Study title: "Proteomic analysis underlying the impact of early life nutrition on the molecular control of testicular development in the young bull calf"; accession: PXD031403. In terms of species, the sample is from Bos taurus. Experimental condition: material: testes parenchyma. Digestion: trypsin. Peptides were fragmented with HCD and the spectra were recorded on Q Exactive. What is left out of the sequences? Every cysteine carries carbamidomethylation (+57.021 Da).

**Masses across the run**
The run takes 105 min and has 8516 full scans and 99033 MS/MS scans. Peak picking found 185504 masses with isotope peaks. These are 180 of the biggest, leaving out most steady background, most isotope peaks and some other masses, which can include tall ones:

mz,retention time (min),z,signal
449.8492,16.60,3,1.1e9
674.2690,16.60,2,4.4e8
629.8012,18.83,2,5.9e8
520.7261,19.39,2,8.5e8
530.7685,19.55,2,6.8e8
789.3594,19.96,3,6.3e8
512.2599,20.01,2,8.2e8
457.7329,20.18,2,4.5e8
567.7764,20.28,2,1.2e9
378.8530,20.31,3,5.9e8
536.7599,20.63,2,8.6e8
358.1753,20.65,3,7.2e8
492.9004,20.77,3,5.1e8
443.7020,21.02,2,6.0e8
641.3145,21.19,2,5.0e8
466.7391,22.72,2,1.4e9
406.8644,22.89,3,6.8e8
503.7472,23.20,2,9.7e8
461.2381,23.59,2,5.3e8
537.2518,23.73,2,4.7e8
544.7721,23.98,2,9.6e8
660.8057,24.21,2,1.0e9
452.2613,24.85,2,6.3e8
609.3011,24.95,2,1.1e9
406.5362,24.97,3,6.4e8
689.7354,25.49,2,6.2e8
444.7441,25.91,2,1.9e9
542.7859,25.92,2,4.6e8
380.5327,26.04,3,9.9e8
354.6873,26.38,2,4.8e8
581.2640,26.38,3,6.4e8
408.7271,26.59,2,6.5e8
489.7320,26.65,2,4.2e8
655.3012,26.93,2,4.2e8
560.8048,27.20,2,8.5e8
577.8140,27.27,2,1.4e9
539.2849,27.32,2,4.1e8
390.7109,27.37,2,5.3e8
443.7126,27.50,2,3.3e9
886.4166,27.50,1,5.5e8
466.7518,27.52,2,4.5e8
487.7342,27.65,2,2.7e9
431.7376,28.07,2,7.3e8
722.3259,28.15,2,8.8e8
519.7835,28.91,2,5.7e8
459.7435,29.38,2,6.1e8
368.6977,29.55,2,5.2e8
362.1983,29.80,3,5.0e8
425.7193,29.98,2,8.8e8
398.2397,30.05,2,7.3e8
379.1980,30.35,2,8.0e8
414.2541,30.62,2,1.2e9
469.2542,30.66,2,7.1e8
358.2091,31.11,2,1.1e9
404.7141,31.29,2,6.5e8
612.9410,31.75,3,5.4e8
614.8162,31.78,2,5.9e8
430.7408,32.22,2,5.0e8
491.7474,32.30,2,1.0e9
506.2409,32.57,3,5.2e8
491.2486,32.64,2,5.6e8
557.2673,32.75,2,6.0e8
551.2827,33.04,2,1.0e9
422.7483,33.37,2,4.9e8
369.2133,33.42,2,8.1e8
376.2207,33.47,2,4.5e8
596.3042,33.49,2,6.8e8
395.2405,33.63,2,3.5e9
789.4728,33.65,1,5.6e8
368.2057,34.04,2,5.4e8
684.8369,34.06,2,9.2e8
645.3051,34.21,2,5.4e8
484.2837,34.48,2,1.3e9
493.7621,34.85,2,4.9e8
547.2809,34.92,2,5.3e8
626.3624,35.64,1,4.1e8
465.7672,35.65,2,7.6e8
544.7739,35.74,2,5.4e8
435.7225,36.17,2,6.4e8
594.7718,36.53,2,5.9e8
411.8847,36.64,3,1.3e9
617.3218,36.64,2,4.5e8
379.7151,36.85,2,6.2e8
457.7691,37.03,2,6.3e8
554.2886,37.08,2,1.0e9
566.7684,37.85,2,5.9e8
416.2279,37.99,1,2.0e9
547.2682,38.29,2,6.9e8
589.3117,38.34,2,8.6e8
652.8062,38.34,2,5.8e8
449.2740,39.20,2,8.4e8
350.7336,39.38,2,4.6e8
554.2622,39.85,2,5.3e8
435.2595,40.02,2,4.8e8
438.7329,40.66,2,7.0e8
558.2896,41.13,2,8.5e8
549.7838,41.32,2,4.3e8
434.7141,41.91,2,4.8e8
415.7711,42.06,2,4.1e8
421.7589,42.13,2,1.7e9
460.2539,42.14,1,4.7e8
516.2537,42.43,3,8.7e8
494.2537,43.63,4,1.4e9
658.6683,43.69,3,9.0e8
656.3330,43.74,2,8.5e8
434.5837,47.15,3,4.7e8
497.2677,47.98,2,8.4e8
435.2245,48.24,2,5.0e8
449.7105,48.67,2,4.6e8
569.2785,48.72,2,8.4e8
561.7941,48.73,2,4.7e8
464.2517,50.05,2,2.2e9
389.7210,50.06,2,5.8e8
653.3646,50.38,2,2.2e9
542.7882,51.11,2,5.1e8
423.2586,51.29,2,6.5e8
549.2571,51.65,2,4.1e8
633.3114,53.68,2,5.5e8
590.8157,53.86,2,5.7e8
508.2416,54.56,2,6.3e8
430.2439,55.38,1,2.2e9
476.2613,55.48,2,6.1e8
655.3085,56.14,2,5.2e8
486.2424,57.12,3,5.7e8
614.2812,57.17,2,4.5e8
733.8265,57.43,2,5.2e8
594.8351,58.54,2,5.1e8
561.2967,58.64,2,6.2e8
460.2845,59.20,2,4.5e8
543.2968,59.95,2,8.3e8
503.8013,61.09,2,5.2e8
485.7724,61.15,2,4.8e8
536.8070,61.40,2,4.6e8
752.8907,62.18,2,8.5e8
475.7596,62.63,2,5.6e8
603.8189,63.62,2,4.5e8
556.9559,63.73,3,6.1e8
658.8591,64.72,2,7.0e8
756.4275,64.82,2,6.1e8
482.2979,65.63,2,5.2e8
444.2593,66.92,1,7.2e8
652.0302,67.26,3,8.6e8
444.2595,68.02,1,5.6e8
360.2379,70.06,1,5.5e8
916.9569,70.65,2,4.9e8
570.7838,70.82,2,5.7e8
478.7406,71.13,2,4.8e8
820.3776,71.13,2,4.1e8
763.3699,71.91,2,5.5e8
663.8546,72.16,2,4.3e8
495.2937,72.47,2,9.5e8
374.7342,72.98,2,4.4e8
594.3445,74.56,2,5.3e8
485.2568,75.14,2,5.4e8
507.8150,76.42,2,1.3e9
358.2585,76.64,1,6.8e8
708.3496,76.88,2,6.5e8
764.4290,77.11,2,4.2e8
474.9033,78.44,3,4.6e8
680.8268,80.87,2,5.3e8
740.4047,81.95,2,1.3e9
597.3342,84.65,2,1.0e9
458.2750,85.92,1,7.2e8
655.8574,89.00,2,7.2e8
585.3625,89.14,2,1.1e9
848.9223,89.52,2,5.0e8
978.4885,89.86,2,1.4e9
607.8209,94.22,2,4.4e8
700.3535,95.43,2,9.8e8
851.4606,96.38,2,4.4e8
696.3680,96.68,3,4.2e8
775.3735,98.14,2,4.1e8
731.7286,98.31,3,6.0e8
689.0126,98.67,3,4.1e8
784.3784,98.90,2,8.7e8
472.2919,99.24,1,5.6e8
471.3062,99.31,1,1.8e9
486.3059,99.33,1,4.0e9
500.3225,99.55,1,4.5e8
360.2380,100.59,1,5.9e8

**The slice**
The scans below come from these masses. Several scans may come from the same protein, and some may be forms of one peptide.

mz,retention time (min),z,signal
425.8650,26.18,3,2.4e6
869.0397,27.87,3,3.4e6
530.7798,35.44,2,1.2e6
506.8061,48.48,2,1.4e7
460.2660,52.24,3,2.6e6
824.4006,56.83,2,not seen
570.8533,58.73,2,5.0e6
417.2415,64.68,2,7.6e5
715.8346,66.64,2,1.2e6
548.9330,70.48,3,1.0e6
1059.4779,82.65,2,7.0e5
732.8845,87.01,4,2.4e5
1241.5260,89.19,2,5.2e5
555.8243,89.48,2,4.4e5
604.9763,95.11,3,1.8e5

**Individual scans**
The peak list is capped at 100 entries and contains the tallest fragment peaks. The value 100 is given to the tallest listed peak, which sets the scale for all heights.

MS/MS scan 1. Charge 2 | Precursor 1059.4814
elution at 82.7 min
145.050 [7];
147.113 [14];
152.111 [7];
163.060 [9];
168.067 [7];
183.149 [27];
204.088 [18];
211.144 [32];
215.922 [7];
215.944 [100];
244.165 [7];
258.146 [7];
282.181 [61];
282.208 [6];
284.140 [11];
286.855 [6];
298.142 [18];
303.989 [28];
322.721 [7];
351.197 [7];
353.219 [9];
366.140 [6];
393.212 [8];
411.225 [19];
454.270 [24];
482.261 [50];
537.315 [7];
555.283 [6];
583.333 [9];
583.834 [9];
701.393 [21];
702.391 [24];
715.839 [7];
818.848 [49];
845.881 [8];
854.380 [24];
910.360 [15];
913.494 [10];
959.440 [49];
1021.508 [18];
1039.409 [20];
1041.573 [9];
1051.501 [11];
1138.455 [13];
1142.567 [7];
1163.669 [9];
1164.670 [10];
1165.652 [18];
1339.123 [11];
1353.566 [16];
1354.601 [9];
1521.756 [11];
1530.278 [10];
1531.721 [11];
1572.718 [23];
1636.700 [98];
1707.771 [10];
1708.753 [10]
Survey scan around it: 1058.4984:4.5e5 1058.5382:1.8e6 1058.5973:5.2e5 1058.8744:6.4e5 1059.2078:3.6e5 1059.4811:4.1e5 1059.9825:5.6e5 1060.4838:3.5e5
Possible sequences:
1. AEPLAPWSQVEGM[Oxidation]EDWEK [99%]
From: Zinc-alpha-2-glycoprotein (AZGP1, Q3ZCH5)
Peaks accounted for: y1 = 147.113, y7 = 910.360, y8 = 1039.409, y9 = 1138.455, y11 = 1353.566, y13 = 1636.700, y13++ = 818.848, y14++ = 854.380, y16++ = 959.440, b3 = 298.142, b4 = 411.225, b5 = 482.261, y2-H2O = 258.146, b4-H2O = 393.212, a5 = 454.270, internal-PLA = 282.181

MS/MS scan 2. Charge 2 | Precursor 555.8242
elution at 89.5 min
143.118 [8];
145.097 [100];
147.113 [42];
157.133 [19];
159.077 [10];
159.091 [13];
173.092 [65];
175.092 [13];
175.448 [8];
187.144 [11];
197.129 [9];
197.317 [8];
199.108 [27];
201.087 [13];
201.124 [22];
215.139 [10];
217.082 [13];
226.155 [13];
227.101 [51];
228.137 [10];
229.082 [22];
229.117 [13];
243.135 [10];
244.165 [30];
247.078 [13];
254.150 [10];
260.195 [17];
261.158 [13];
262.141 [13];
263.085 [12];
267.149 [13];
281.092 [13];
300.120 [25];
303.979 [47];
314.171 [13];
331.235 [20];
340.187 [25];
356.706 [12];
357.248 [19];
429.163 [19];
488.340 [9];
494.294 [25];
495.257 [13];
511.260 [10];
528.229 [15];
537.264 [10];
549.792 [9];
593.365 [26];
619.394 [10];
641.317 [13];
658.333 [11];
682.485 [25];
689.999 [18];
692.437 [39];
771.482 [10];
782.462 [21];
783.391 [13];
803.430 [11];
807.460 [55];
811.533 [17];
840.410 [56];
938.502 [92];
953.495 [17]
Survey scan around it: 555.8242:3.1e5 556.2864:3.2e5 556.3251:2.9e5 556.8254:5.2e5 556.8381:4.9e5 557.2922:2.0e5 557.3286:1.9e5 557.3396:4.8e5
Possible sequences:
1. [Acetyl]-ADAEVLILPK [99%]
From: H/ACA ribonucleoprotein complex subunit DKC1 (DKC1, A7YWH5)
Peaks accounted for: y1 = 147.113, y2 = 244.165, y3 = 357.248, y6 = 682.485, y7 = 811.533, b2 = 229.082, b3 = 300.120, b4 = 429.163, b5 = 528.229, b6 = 641.317, y2-H2O = 226.155, a2 = 201.087

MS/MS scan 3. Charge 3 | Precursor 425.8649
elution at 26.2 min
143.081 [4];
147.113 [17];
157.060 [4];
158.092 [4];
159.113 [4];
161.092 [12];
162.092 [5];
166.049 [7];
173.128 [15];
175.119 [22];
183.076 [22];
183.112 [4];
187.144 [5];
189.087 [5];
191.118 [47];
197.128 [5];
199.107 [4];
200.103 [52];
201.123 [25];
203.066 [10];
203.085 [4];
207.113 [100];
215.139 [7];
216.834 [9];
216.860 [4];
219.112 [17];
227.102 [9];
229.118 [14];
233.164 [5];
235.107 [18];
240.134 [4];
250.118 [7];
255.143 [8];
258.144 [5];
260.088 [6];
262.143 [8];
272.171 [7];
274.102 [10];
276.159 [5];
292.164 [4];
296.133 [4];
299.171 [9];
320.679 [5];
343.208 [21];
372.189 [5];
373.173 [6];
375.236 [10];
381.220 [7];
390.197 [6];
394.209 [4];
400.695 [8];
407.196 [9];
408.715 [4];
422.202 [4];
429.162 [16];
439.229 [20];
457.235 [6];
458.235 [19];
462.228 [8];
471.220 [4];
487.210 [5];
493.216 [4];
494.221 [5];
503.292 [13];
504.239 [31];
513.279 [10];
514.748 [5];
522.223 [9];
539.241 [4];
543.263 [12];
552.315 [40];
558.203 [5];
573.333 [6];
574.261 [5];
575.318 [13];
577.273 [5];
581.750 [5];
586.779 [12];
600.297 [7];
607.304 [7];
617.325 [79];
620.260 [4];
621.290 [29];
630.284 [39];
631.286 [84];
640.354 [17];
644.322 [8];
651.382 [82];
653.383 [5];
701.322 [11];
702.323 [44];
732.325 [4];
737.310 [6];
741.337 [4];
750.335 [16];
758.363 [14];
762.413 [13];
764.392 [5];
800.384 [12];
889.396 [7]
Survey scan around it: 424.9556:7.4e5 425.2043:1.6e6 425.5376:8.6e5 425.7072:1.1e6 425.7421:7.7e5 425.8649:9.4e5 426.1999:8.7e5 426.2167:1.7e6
Possible sequences:
1. ISDAMNMGHTAK [90%]
From: Ubiquinone biosynthesis protein COQ9, mitochondrial (COQ9, Q2NL34)
Peaks accounted for: y1 = 147.113, y5 = 513.279, y6 = 644.322, y7 = 758.363, y8 = 889.396, y11++ = 581.750, b2 = 201.123, y4-NH3 = 439.229, y7-NH3 = 741.337, b2-H2O = 183.112, a2 = 173.128
Likely interfering peptide: AQVIYTR, charge 2, m/z 425.74; its peaks: y1 = 175.119, b2 = 200.103, b3 = 299.171, y4 = 552.315, b5 = 575.318, y5 = 651.382

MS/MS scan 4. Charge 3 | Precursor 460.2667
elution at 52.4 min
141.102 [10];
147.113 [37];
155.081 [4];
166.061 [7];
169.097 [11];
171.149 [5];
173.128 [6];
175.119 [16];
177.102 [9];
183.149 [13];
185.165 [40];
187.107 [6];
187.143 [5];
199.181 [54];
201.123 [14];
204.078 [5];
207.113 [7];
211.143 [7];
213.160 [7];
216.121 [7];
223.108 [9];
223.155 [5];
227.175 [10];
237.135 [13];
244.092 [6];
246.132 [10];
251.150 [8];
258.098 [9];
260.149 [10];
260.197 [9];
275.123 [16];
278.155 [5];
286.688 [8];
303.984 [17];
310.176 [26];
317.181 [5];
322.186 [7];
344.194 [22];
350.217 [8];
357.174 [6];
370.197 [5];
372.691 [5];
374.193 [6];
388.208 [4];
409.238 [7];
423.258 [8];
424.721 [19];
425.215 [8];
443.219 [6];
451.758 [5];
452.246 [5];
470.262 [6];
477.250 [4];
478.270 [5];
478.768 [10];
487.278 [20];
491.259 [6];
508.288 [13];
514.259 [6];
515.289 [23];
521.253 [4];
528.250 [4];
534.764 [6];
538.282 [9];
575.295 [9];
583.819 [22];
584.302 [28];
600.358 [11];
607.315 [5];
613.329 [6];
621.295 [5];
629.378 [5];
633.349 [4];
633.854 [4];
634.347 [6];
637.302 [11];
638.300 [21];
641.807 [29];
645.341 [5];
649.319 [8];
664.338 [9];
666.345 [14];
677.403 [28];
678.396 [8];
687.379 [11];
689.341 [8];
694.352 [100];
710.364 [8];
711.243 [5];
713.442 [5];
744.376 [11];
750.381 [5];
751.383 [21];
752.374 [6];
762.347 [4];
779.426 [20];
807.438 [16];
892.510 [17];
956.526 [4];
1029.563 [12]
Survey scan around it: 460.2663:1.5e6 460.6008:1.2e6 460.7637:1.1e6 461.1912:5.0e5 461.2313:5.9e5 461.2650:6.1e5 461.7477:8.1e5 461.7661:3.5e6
Possible sequences:
1. LVHHILQDIYK [99%]
From: THUMP domain-containing protein 1 (THUMPD1, Q24K03)
Peaks accounted for: y1 = 147.113, y2 = 310.176, y3 = 423.258, y4 = 538.282, y5 = 666.345, y6 = 779.426, y7 = 892.510, y8 = 1029.563, y8++ = 515.289, y9++ = 583.819, y10++ = 633.349, b2 = 213.160, b3 = 350.217, b4 = 487.278, b5 = 600.358, b6 = 713.442, b8 = 956.526, b8++ = 478.768, y4-NH3 = 521.253, y5-NH3 = 649.319, a2 = 185.165, internal-LQD = 357.174, internal-VHH = 374.193, internal-HHI = 388.208, internal-ILQD = 470.262, y10++ M+1 = 633.854

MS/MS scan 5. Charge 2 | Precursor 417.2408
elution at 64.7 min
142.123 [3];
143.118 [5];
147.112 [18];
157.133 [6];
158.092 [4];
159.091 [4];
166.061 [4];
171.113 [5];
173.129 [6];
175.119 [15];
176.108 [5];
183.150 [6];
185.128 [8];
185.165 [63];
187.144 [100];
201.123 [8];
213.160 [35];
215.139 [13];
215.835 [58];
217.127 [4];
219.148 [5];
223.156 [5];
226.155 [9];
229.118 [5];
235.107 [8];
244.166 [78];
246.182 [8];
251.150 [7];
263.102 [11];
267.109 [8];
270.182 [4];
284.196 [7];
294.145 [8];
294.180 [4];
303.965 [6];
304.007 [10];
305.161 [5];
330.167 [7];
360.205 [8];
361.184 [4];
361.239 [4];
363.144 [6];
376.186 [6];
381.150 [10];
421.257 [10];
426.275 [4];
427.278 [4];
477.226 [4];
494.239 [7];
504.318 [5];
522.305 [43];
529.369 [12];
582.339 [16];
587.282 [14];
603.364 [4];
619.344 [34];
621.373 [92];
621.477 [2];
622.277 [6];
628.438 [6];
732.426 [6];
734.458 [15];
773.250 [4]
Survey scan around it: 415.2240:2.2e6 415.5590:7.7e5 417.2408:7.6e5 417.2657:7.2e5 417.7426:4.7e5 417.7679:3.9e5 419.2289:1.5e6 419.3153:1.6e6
Possible sequences:
1. TLDFIPK [95%]
From: Histone-lysine N-methyltransferase SETMAR (SETMAR, Q0VD24)
Peaks accounted for: y1 = 147.112, y2 = 244.166, y4 = 504.318, y5 = 619.344, y6 = 732.426, b2 = 215.139, b3 = 330.167, b4 = 477.226, y2-H2O = 226.155, a2 = 187.144, internal-LDF = 376.186

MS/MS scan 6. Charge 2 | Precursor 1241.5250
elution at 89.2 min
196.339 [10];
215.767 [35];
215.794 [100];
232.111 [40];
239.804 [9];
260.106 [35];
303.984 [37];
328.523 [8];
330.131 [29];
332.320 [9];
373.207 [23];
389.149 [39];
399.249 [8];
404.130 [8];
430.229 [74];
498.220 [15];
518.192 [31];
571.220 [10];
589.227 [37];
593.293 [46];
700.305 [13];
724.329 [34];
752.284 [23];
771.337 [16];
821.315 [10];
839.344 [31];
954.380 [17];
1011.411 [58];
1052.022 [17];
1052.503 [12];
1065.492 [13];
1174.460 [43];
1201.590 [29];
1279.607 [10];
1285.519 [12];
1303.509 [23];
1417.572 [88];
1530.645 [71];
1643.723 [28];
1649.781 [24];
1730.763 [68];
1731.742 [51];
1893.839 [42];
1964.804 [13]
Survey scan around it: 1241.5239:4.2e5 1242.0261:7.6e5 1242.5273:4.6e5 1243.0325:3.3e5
Possible sequences:
1. CVEEAYSLLNEYGDDMYGPEK [99%]
From: THUMP domain-containing protein 1 (THUMPD1, Q24K03)
Peaks accounted for: y3 = 373.207, y4 = 430.229, y5 = 593.293, y6 = 724.329, y7 = 839.344, y8 = 954.380, y9 = 1011.411, y10 = 1174.460, y11 = 1303.509, y12 = 1417.572, y13 = 1530.645, y14 = 1643.723, y15 = 1730.763, y16 = 1893.839, b2 = 260.106, b3 = 389.149, b4 = 518.192, b5 = 589.227, b6 = 752.284, b9 = 1065.492, y11-H2O = 1285.519, b5-H2O = 571.220, b7-H2O = 821.315, a2 = 232.111, internal-EEA = 330.131

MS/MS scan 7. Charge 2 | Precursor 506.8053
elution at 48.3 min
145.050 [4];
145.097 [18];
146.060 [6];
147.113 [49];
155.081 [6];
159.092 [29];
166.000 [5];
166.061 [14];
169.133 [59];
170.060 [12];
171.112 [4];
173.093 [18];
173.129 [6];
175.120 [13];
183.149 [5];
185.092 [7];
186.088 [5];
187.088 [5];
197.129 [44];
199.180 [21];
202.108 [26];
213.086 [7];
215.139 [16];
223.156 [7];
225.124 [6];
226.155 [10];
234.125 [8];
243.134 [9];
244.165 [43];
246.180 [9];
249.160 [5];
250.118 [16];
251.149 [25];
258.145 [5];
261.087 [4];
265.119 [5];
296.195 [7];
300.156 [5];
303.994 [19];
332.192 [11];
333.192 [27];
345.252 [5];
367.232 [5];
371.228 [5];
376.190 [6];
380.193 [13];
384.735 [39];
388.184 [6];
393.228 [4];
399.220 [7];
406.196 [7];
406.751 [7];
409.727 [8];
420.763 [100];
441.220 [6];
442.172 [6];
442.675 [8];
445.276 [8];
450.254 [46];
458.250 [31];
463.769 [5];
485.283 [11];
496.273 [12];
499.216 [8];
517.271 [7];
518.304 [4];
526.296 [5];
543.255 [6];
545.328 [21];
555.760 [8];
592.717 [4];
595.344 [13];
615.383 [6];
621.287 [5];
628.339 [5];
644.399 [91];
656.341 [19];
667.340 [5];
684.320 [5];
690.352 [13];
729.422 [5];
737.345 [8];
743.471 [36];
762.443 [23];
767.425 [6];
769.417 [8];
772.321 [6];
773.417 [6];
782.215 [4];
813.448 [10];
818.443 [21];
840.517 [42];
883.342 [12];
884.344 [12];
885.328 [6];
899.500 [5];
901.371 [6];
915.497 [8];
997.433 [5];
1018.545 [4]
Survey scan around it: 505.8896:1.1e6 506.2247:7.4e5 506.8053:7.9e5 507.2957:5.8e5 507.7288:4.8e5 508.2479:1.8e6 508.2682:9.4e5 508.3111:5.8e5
Possible sequences:
1. ATPVVAEVVK [99%]
From: H/ACA ribonucleoprotein complex subunit DKC1 (DKC1, A7YWH5)
Peaks accounted for: y1 = 147.113, y2 = 246.180, y3 = 345.252, y5 = 545.328, y6 = 644.399, y7 = 743.471, y8 = 840.517, y8++ = 420.763, b2 = 173.093, b8 = 767.425, b2-H2O = 155.081, a2 = 145.097, internal-PVV = 296.195, internal-VAE = 300.156, internal-PVVA = 367.232, internal-PVVAE = 496.273, internal-PVVAEV = 595.344
Likely interfering peptide: IHELYLPK, charge 2, m/z 506.80; its peaks: y2 = 244.165, b2 = 251.149, b3 = 380.193, b5 = 656.341, y6 = 762.443, y7 = 899.500

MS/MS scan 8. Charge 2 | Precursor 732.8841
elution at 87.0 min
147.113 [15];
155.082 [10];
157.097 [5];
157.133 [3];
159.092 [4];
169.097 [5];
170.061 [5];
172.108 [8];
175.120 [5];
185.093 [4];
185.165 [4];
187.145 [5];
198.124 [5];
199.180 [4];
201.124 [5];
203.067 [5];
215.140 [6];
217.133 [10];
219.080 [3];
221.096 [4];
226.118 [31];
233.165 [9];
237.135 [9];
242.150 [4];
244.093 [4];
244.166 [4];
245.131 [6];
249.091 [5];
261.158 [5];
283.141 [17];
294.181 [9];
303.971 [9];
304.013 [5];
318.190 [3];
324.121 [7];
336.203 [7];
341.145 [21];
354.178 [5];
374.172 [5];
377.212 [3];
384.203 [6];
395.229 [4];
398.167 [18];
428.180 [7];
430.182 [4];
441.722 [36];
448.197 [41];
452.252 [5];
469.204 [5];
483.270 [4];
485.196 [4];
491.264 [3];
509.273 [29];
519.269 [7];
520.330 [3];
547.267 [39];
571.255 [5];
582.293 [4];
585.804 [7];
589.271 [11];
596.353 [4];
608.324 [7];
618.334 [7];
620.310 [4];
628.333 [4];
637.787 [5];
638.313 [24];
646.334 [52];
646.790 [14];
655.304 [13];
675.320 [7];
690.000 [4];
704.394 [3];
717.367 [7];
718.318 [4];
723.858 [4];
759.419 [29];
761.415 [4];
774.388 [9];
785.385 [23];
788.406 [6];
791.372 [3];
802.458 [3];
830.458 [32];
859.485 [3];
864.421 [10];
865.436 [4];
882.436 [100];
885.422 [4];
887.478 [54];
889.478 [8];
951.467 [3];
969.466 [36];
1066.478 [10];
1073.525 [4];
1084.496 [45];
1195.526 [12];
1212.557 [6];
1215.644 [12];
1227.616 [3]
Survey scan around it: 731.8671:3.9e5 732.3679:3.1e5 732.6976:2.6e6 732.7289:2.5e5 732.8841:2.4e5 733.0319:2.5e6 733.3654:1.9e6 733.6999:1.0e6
Possible sequences: no confident match
Seems to contain ions of: YFHVVIAGPQDSPFEGGTFK, charge 3, m/z 732.70; its peaks: y1 = 147.113, y2 = 294.181, y3 = 395.229, b3 = 448.197, y4 = 452.252, y5 = 509.273, b4 = 547.267, y6 = 638.313, b5 = 646.334, b6 = 759.419, y7 = 785.385, b7 = 830.458, y8 = 882.436, b8 = 887.478, y9 = 969.466, y10 = 1084.496, y11 = 1212.557, b11 = 1227.616

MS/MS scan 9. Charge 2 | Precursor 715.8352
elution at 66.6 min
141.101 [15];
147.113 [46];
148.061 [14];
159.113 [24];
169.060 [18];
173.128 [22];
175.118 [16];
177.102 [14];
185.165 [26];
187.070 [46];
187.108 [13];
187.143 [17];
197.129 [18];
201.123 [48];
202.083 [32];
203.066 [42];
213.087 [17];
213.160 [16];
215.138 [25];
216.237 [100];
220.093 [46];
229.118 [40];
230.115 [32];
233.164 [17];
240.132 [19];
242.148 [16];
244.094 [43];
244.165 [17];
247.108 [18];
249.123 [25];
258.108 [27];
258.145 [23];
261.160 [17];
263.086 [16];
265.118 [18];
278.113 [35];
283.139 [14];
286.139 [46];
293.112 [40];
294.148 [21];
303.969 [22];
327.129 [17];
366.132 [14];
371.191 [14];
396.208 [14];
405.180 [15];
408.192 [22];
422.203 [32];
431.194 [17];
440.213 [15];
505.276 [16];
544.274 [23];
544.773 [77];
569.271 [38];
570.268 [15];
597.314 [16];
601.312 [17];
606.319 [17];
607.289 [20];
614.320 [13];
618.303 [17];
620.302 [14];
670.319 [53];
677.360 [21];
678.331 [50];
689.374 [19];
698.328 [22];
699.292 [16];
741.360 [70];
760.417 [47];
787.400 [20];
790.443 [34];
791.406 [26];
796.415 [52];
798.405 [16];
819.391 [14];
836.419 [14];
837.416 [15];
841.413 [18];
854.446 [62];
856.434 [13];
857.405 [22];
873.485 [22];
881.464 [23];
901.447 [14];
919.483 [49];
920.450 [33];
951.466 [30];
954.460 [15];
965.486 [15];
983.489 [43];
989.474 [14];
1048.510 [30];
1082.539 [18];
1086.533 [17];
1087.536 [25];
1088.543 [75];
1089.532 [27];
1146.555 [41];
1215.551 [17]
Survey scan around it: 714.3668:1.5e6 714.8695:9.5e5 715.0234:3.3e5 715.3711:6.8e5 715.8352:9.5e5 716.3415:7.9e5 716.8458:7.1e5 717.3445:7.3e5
Possible sequences:
1. LFM[Oxidation]AQALQEYNS [90%]
From: Eukaryotic translation initiation factor 3 subunit H (EIF3H, Q56JZ5)
Peaks accounted for: y2 = 220.093, b2 = 261.160, b3 = 408.192, b5 = 607.289, b6 = 678.331, b7 = 791.406, b8 = 919.483, b9 = 1048.510, y2-H2O = 202.083, y2-NH3 = 203.066, y3-NH3 = 366.132, b8-H2O = 901.447, a2 = 233.164

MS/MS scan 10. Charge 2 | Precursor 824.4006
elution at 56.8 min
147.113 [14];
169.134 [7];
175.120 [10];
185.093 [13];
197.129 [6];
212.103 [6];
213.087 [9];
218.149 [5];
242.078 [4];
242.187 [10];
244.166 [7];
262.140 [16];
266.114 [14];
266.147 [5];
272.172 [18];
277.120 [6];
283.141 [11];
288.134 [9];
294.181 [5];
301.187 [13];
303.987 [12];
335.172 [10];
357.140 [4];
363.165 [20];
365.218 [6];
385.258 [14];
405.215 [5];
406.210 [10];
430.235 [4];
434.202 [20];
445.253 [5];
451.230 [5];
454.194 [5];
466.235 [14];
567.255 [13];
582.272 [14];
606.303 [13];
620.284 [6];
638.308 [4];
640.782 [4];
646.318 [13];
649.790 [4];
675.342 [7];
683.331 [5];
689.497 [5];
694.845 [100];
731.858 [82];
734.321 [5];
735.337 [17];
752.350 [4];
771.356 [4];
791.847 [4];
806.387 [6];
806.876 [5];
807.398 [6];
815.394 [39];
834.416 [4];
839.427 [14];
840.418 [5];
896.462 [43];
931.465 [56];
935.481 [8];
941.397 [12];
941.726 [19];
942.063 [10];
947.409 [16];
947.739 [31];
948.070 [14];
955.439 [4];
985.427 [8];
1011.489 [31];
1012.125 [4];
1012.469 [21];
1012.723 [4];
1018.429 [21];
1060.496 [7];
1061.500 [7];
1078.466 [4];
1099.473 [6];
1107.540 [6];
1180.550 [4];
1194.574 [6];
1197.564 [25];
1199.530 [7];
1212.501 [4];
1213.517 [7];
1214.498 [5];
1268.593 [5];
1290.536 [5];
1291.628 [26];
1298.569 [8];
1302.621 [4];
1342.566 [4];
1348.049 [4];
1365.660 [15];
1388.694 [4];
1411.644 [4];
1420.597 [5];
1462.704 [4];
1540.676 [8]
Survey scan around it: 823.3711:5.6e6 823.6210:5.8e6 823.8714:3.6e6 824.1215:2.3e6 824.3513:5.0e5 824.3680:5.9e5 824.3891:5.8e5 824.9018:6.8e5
Possible sequences:
1. QGPPAWDGPNQDLPR [99%]
From: CUE domain-containing protein 2 (CUEDC2, Q3ZBN4)
Peaks accounted for: y1 = 175.120, y2 = 272.172, y3 = 385.258, y7 = 839.427, y8 = 896.462, y9 = 1011.489, y10 = 1197.564, y11 = 1268.593, y12 = 1365.660, y12++ = 683.331, y13 = 1462.704, y13++ = 731.858, b3 = 283.141, b5 = 451.230, b7 = 752.350, y10-NH3 = 1180.550, b3-NH3 = 266.114, b4-NH3 = 363.165, b5-NH3 = 434.202, b6-NH3 = 620.284, b7-H2O = 734.321, prec-H2O++ = 815.394, internal-PPAWD = 567.255

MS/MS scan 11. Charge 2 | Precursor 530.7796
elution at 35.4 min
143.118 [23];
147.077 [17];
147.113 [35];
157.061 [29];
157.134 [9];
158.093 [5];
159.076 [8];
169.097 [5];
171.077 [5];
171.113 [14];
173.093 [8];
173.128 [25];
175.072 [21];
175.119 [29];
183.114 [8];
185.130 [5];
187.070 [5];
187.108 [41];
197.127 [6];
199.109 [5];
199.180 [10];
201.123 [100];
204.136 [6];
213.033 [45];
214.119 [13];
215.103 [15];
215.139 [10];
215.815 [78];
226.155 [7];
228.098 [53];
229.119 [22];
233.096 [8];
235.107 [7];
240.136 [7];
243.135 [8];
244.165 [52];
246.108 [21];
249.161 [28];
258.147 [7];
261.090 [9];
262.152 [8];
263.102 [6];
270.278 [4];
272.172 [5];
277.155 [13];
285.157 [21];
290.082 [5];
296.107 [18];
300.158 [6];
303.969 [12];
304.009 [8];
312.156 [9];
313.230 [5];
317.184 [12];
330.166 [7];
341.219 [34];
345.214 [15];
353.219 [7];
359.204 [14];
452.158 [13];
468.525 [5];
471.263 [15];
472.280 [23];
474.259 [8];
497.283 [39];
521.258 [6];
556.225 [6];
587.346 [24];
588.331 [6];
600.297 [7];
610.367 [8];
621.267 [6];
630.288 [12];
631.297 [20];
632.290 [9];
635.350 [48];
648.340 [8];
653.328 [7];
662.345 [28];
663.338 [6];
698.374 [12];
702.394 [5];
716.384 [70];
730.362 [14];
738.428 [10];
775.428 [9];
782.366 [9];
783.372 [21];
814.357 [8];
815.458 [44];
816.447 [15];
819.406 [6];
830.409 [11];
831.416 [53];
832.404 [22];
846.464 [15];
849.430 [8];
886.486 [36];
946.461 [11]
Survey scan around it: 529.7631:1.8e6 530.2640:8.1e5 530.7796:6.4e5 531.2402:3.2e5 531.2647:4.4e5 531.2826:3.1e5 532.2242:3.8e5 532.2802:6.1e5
Possible sequences:
1. SSAVELETPK [99%]
From: Probable RNA polymerase II nuclear localization protein SLC7A6OS (SLC7A6OS, Q1JQE2)
Peaks accounted for: y1 = 147.113, y2 = 244.165, y3 = 345.214, y4 = 474.259, y5 = 587.346, y6 = 716.384, y7 = 815.458, y8 = 886.486, b2 = 175.072, b3 = 246.108, y2-H2O = 226.155, y6-H2O = 698.374, b2-H2O = 157.061, b3-H2O = 228.098, a2 = 147.077, internal-SAV-H2O = 240.136, internal-SAV = 258.147, internal-AVE = 300.158

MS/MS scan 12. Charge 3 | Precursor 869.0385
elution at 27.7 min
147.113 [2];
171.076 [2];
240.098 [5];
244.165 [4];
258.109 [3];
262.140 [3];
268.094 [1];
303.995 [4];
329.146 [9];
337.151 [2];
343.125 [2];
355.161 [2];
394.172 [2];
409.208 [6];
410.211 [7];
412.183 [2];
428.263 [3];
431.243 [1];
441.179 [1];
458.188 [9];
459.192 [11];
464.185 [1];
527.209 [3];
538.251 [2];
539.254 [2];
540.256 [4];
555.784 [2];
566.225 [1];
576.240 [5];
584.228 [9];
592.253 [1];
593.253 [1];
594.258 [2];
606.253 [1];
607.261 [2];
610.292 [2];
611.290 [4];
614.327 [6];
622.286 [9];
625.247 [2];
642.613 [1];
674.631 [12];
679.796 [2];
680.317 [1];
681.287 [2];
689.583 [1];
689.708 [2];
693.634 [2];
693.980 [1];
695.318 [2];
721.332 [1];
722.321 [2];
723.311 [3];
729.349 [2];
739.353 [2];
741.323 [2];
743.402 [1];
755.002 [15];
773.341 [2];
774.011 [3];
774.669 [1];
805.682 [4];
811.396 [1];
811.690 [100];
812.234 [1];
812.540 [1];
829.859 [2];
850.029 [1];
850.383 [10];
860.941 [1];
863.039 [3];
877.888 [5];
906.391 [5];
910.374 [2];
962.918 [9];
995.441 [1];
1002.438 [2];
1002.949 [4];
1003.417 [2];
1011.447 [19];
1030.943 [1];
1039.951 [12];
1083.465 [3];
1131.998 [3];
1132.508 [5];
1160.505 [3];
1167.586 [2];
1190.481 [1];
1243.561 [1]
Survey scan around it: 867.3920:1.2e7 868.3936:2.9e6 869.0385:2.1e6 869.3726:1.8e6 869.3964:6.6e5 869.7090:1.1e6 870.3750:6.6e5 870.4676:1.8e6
Possible sequences:
1. GDP[Oxidation]GPSGPP[Oxidation]GPP[Oxidation]GEDGERGDDGEVGPR [70%]
From: Collagen type V alpha 1 chain (COL5A1, G3MZI7), if the peptide is right
Peaks accounted for: y4 = 428.263, y6 = 614.327, y7 = 729.349, y12 = 1243.561, y12++ = 622.286, y13++ = 679.796, y17++ = 877.888, y18++ = 906.391, y19++ = 962.918, y20++ = 1011.447, y21++ = 1039.951, y22++ = 1083.465, y23++ = 1131.998, y24++ = 1160.505, y24+++ = 774.011, y25+++ = 811.690, y26+++ = 850.029, b4 = 343.125, b6 = 527.209, b7 = 584.228, b8 = 681.287, y20-H2O++ = 1002.438, y20-NH3++ = 1002.949, y21-H2O++ = 1030.943, b3-H2O = 268.094, b7-H2O = 566.225, a3 = 258.109, prec-H2O+++ = 863.039, internal-P[Oxidation]GPS = 355.161, internal-P[Oxidation]GPSG = 412.183, y23++ M+1 = 1132.508

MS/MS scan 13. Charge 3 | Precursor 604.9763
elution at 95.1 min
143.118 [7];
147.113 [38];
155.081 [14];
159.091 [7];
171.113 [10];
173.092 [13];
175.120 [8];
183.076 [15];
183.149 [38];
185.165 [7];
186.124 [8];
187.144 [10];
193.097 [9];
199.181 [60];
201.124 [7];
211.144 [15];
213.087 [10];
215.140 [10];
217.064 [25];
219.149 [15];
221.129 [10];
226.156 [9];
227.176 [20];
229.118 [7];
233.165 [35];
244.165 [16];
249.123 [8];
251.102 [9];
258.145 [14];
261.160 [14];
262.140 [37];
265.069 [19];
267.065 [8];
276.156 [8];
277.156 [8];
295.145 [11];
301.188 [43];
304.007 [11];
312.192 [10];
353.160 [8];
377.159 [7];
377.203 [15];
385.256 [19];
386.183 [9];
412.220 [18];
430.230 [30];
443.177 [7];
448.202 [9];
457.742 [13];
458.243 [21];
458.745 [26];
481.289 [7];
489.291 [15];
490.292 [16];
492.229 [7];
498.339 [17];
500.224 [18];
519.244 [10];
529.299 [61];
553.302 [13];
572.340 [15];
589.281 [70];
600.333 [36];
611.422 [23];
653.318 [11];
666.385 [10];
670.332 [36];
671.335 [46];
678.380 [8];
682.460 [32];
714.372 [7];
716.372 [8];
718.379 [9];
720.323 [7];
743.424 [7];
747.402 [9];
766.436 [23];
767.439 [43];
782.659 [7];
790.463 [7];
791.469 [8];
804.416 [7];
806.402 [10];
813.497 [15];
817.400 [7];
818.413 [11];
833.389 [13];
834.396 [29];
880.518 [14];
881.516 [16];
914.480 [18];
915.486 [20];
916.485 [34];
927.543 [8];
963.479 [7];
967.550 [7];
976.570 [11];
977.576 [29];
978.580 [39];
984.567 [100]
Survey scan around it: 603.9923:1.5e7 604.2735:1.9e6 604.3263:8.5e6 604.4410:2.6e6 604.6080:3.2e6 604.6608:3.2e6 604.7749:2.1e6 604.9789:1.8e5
Possible sequences: not identified
Seems to contain ions of: LIGNMALLPIR, charge 2, m/z 605.87; its peaks: y1 = 175.120, b2 = 227.176, y3 = 385.256, y4 = 498.339, y5 = 611.422, y6 = 682.460, y7 = 813.497, y8 = 927.543, y9 = 984.567

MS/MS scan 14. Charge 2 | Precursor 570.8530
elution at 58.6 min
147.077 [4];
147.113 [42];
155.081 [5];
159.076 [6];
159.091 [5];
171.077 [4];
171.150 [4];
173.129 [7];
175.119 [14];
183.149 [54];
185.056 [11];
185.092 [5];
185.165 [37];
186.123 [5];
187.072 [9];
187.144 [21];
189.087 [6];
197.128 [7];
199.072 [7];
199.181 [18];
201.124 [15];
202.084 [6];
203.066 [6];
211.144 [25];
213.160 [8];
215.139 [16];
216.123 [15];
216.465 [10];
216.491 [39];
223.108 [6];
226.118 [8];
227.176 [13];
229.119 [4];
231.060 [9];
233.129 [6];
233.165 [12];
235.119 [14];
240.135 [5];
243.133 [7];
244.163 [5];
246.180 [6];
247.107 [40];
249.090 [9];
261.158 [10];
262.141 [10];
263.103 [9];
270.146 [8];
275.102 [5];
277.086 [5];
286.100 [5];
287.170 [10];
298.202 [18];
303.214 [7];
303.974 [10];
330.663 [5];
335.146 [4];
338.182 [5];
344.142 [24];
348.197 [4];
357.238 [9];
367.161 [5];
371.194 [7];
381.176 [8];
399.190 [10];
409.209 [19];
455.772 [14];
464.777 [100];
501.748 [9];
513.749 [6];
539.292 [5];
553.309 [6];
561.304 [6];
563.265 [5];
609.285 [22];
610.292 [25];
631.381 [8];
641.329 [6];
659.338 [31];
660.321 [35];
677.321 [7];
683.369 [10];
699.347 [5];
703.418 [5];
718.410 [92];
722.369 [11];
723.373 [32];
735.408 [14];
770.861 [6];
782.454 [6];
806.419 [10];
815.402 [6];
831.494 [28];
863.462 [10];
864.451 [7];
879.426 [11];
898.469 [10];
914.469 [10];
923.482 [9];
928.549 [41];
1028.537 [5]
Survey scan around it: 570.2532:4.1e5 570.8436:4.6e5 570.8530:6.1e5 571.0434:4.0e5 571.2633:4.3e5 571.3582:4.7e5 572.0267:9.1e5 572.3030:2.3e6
Possible sequences:
1. LVPLSGSQIVK [99%]
From: DNA-directed RNA polymerase I subunit RPA34 (POLR1G, F6QVL1)
Peaks accounted for: y1 = 147.113, y2 = 246.180, y6 = 631.381, y7 = 718.410, y8 = 831.494, y9 = 928.549, y9++ = 464.777, b2 = 213.160, y9-H2O++ = 455.772, a2 = 185.165

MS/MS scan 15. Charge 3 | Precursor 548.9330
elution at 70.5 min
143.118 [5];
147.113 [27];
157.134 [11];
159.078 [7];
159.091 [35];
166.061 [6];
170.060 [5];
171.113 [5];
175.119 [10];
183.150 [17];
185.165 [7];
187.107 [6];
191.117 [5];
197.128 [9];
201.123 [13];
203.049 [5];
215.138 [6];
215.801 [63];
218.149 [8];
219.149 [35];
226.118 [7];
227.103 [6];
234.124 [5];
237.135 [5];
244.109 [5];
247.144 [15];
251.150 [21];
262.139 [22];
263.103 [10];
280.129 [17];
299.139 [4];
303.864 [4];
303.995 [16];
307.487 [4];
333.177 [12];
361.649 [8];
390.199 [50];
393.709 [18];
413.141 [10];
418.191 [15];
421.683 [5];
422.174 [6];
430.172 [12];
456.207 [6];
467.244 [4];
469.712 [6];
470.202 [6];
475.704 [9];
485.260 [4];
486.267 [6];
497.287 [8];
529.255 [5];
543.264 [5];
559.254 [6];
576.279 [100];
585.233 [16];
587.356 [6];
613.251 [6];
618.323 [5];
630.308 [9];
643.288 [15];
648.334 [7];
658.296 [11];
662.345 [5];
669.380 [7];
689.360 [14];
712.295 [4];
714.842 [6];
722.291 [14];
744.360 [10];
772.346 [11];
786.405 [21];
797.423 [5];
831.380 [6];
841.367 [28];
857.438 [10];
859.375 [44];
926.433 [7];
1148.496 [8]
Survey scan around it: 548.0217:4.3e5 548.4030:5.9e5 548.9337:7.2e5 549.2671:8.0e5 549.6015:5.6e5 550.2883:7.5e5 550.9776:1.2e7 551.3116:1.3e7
Possible sequences:
1. FVIHCN[Deamidated]SPIWGADK [98%]
From: Core histone macro-H2A (MACROH2A1, A0AAA9TLZ5)
Peaks accounted for: y1 = 147.113, y2 = 262.139, y3 = 333.177, y4 = 390.199, y5 = 576.279, y6 = 689.360, y7 = 786.405, y7++ = 393.709, y10 = 1148.496, y11++ = 643.288, b2 = 247.144, b4 = 497.287, b6 = 772.346, b7 = 859.375, y5-NH3 = 559.254, y5-NH3++ = 280.129, b7-H2O = 841.367, b7-NH3++ = 421.683, b8-H2O++ = 469.712, b8-NH3++ = 470.202, a2 = 219.149, a7 = 831.380, prec-NH3+++ = 543.264, internal-WG = 244.109, internal-IH = 251.150, internal-WGAD = 430.172, W immonium = 159.091

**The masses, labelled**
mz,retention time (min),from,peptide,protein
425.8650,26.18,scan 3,ISDAMNMGHTAK,COQ9
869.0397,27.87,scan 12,GDP[Oxidation]GPSGPP[Oxidation]GPP[Oxidation]GEDGERGDDGEVGPR (uncertain),"COL5A1, if the peptide is right"
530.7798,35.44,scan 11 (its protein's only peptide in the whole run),SSAVELETPK,SLC7A6OS (rests on one peptide)
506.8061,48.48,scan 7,ATPVVAEVVK,DKC1
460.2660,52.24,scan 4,LVHHILQDIYK,THUMPD1
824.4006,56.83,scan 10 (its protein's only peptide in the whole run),QGPPAWDGPNQDLPR,CUEDC2 (rests on one peptide)
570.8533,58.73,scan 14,LVPLSGSQIVK,POLR1G
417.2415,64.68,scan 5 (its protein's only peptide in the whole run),TLDFIPK,SETMAR (rests on one peptide)
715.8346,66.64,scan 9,LFM[Oxidation]AQALQEYNS,EIF3H
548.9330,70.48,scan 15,FVIHCN[Deamidated]SPIWGADK,MACROH2A1
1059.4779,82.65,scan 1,AEPLAPWSQVEGM[Oxidation]EDWEK,AZGP1
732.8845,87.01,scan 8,unknown,-
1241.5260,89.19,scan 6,CVEEAYSLLNEYGDDMYGPEK,THUMPD1
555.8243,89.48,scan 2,[Acetyl]-ADAEVLILPK,DKC1
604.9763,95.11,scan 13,unknown,-

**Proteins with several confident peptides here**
- Scans 2 and 7: 2 peptides of H/ACA ribonucleoprotein complex subunit DKC1 (DKC1, A7YWH5). These scans cover residues 2-11 and 434-443 of its 506 residues.
- Scans 4 and 6: 2 peptides of THUMP domain-containing protein 1 (THUMPD1, Q24K03). These scans cover residues 57-77 and 140-150 of its 357 residues.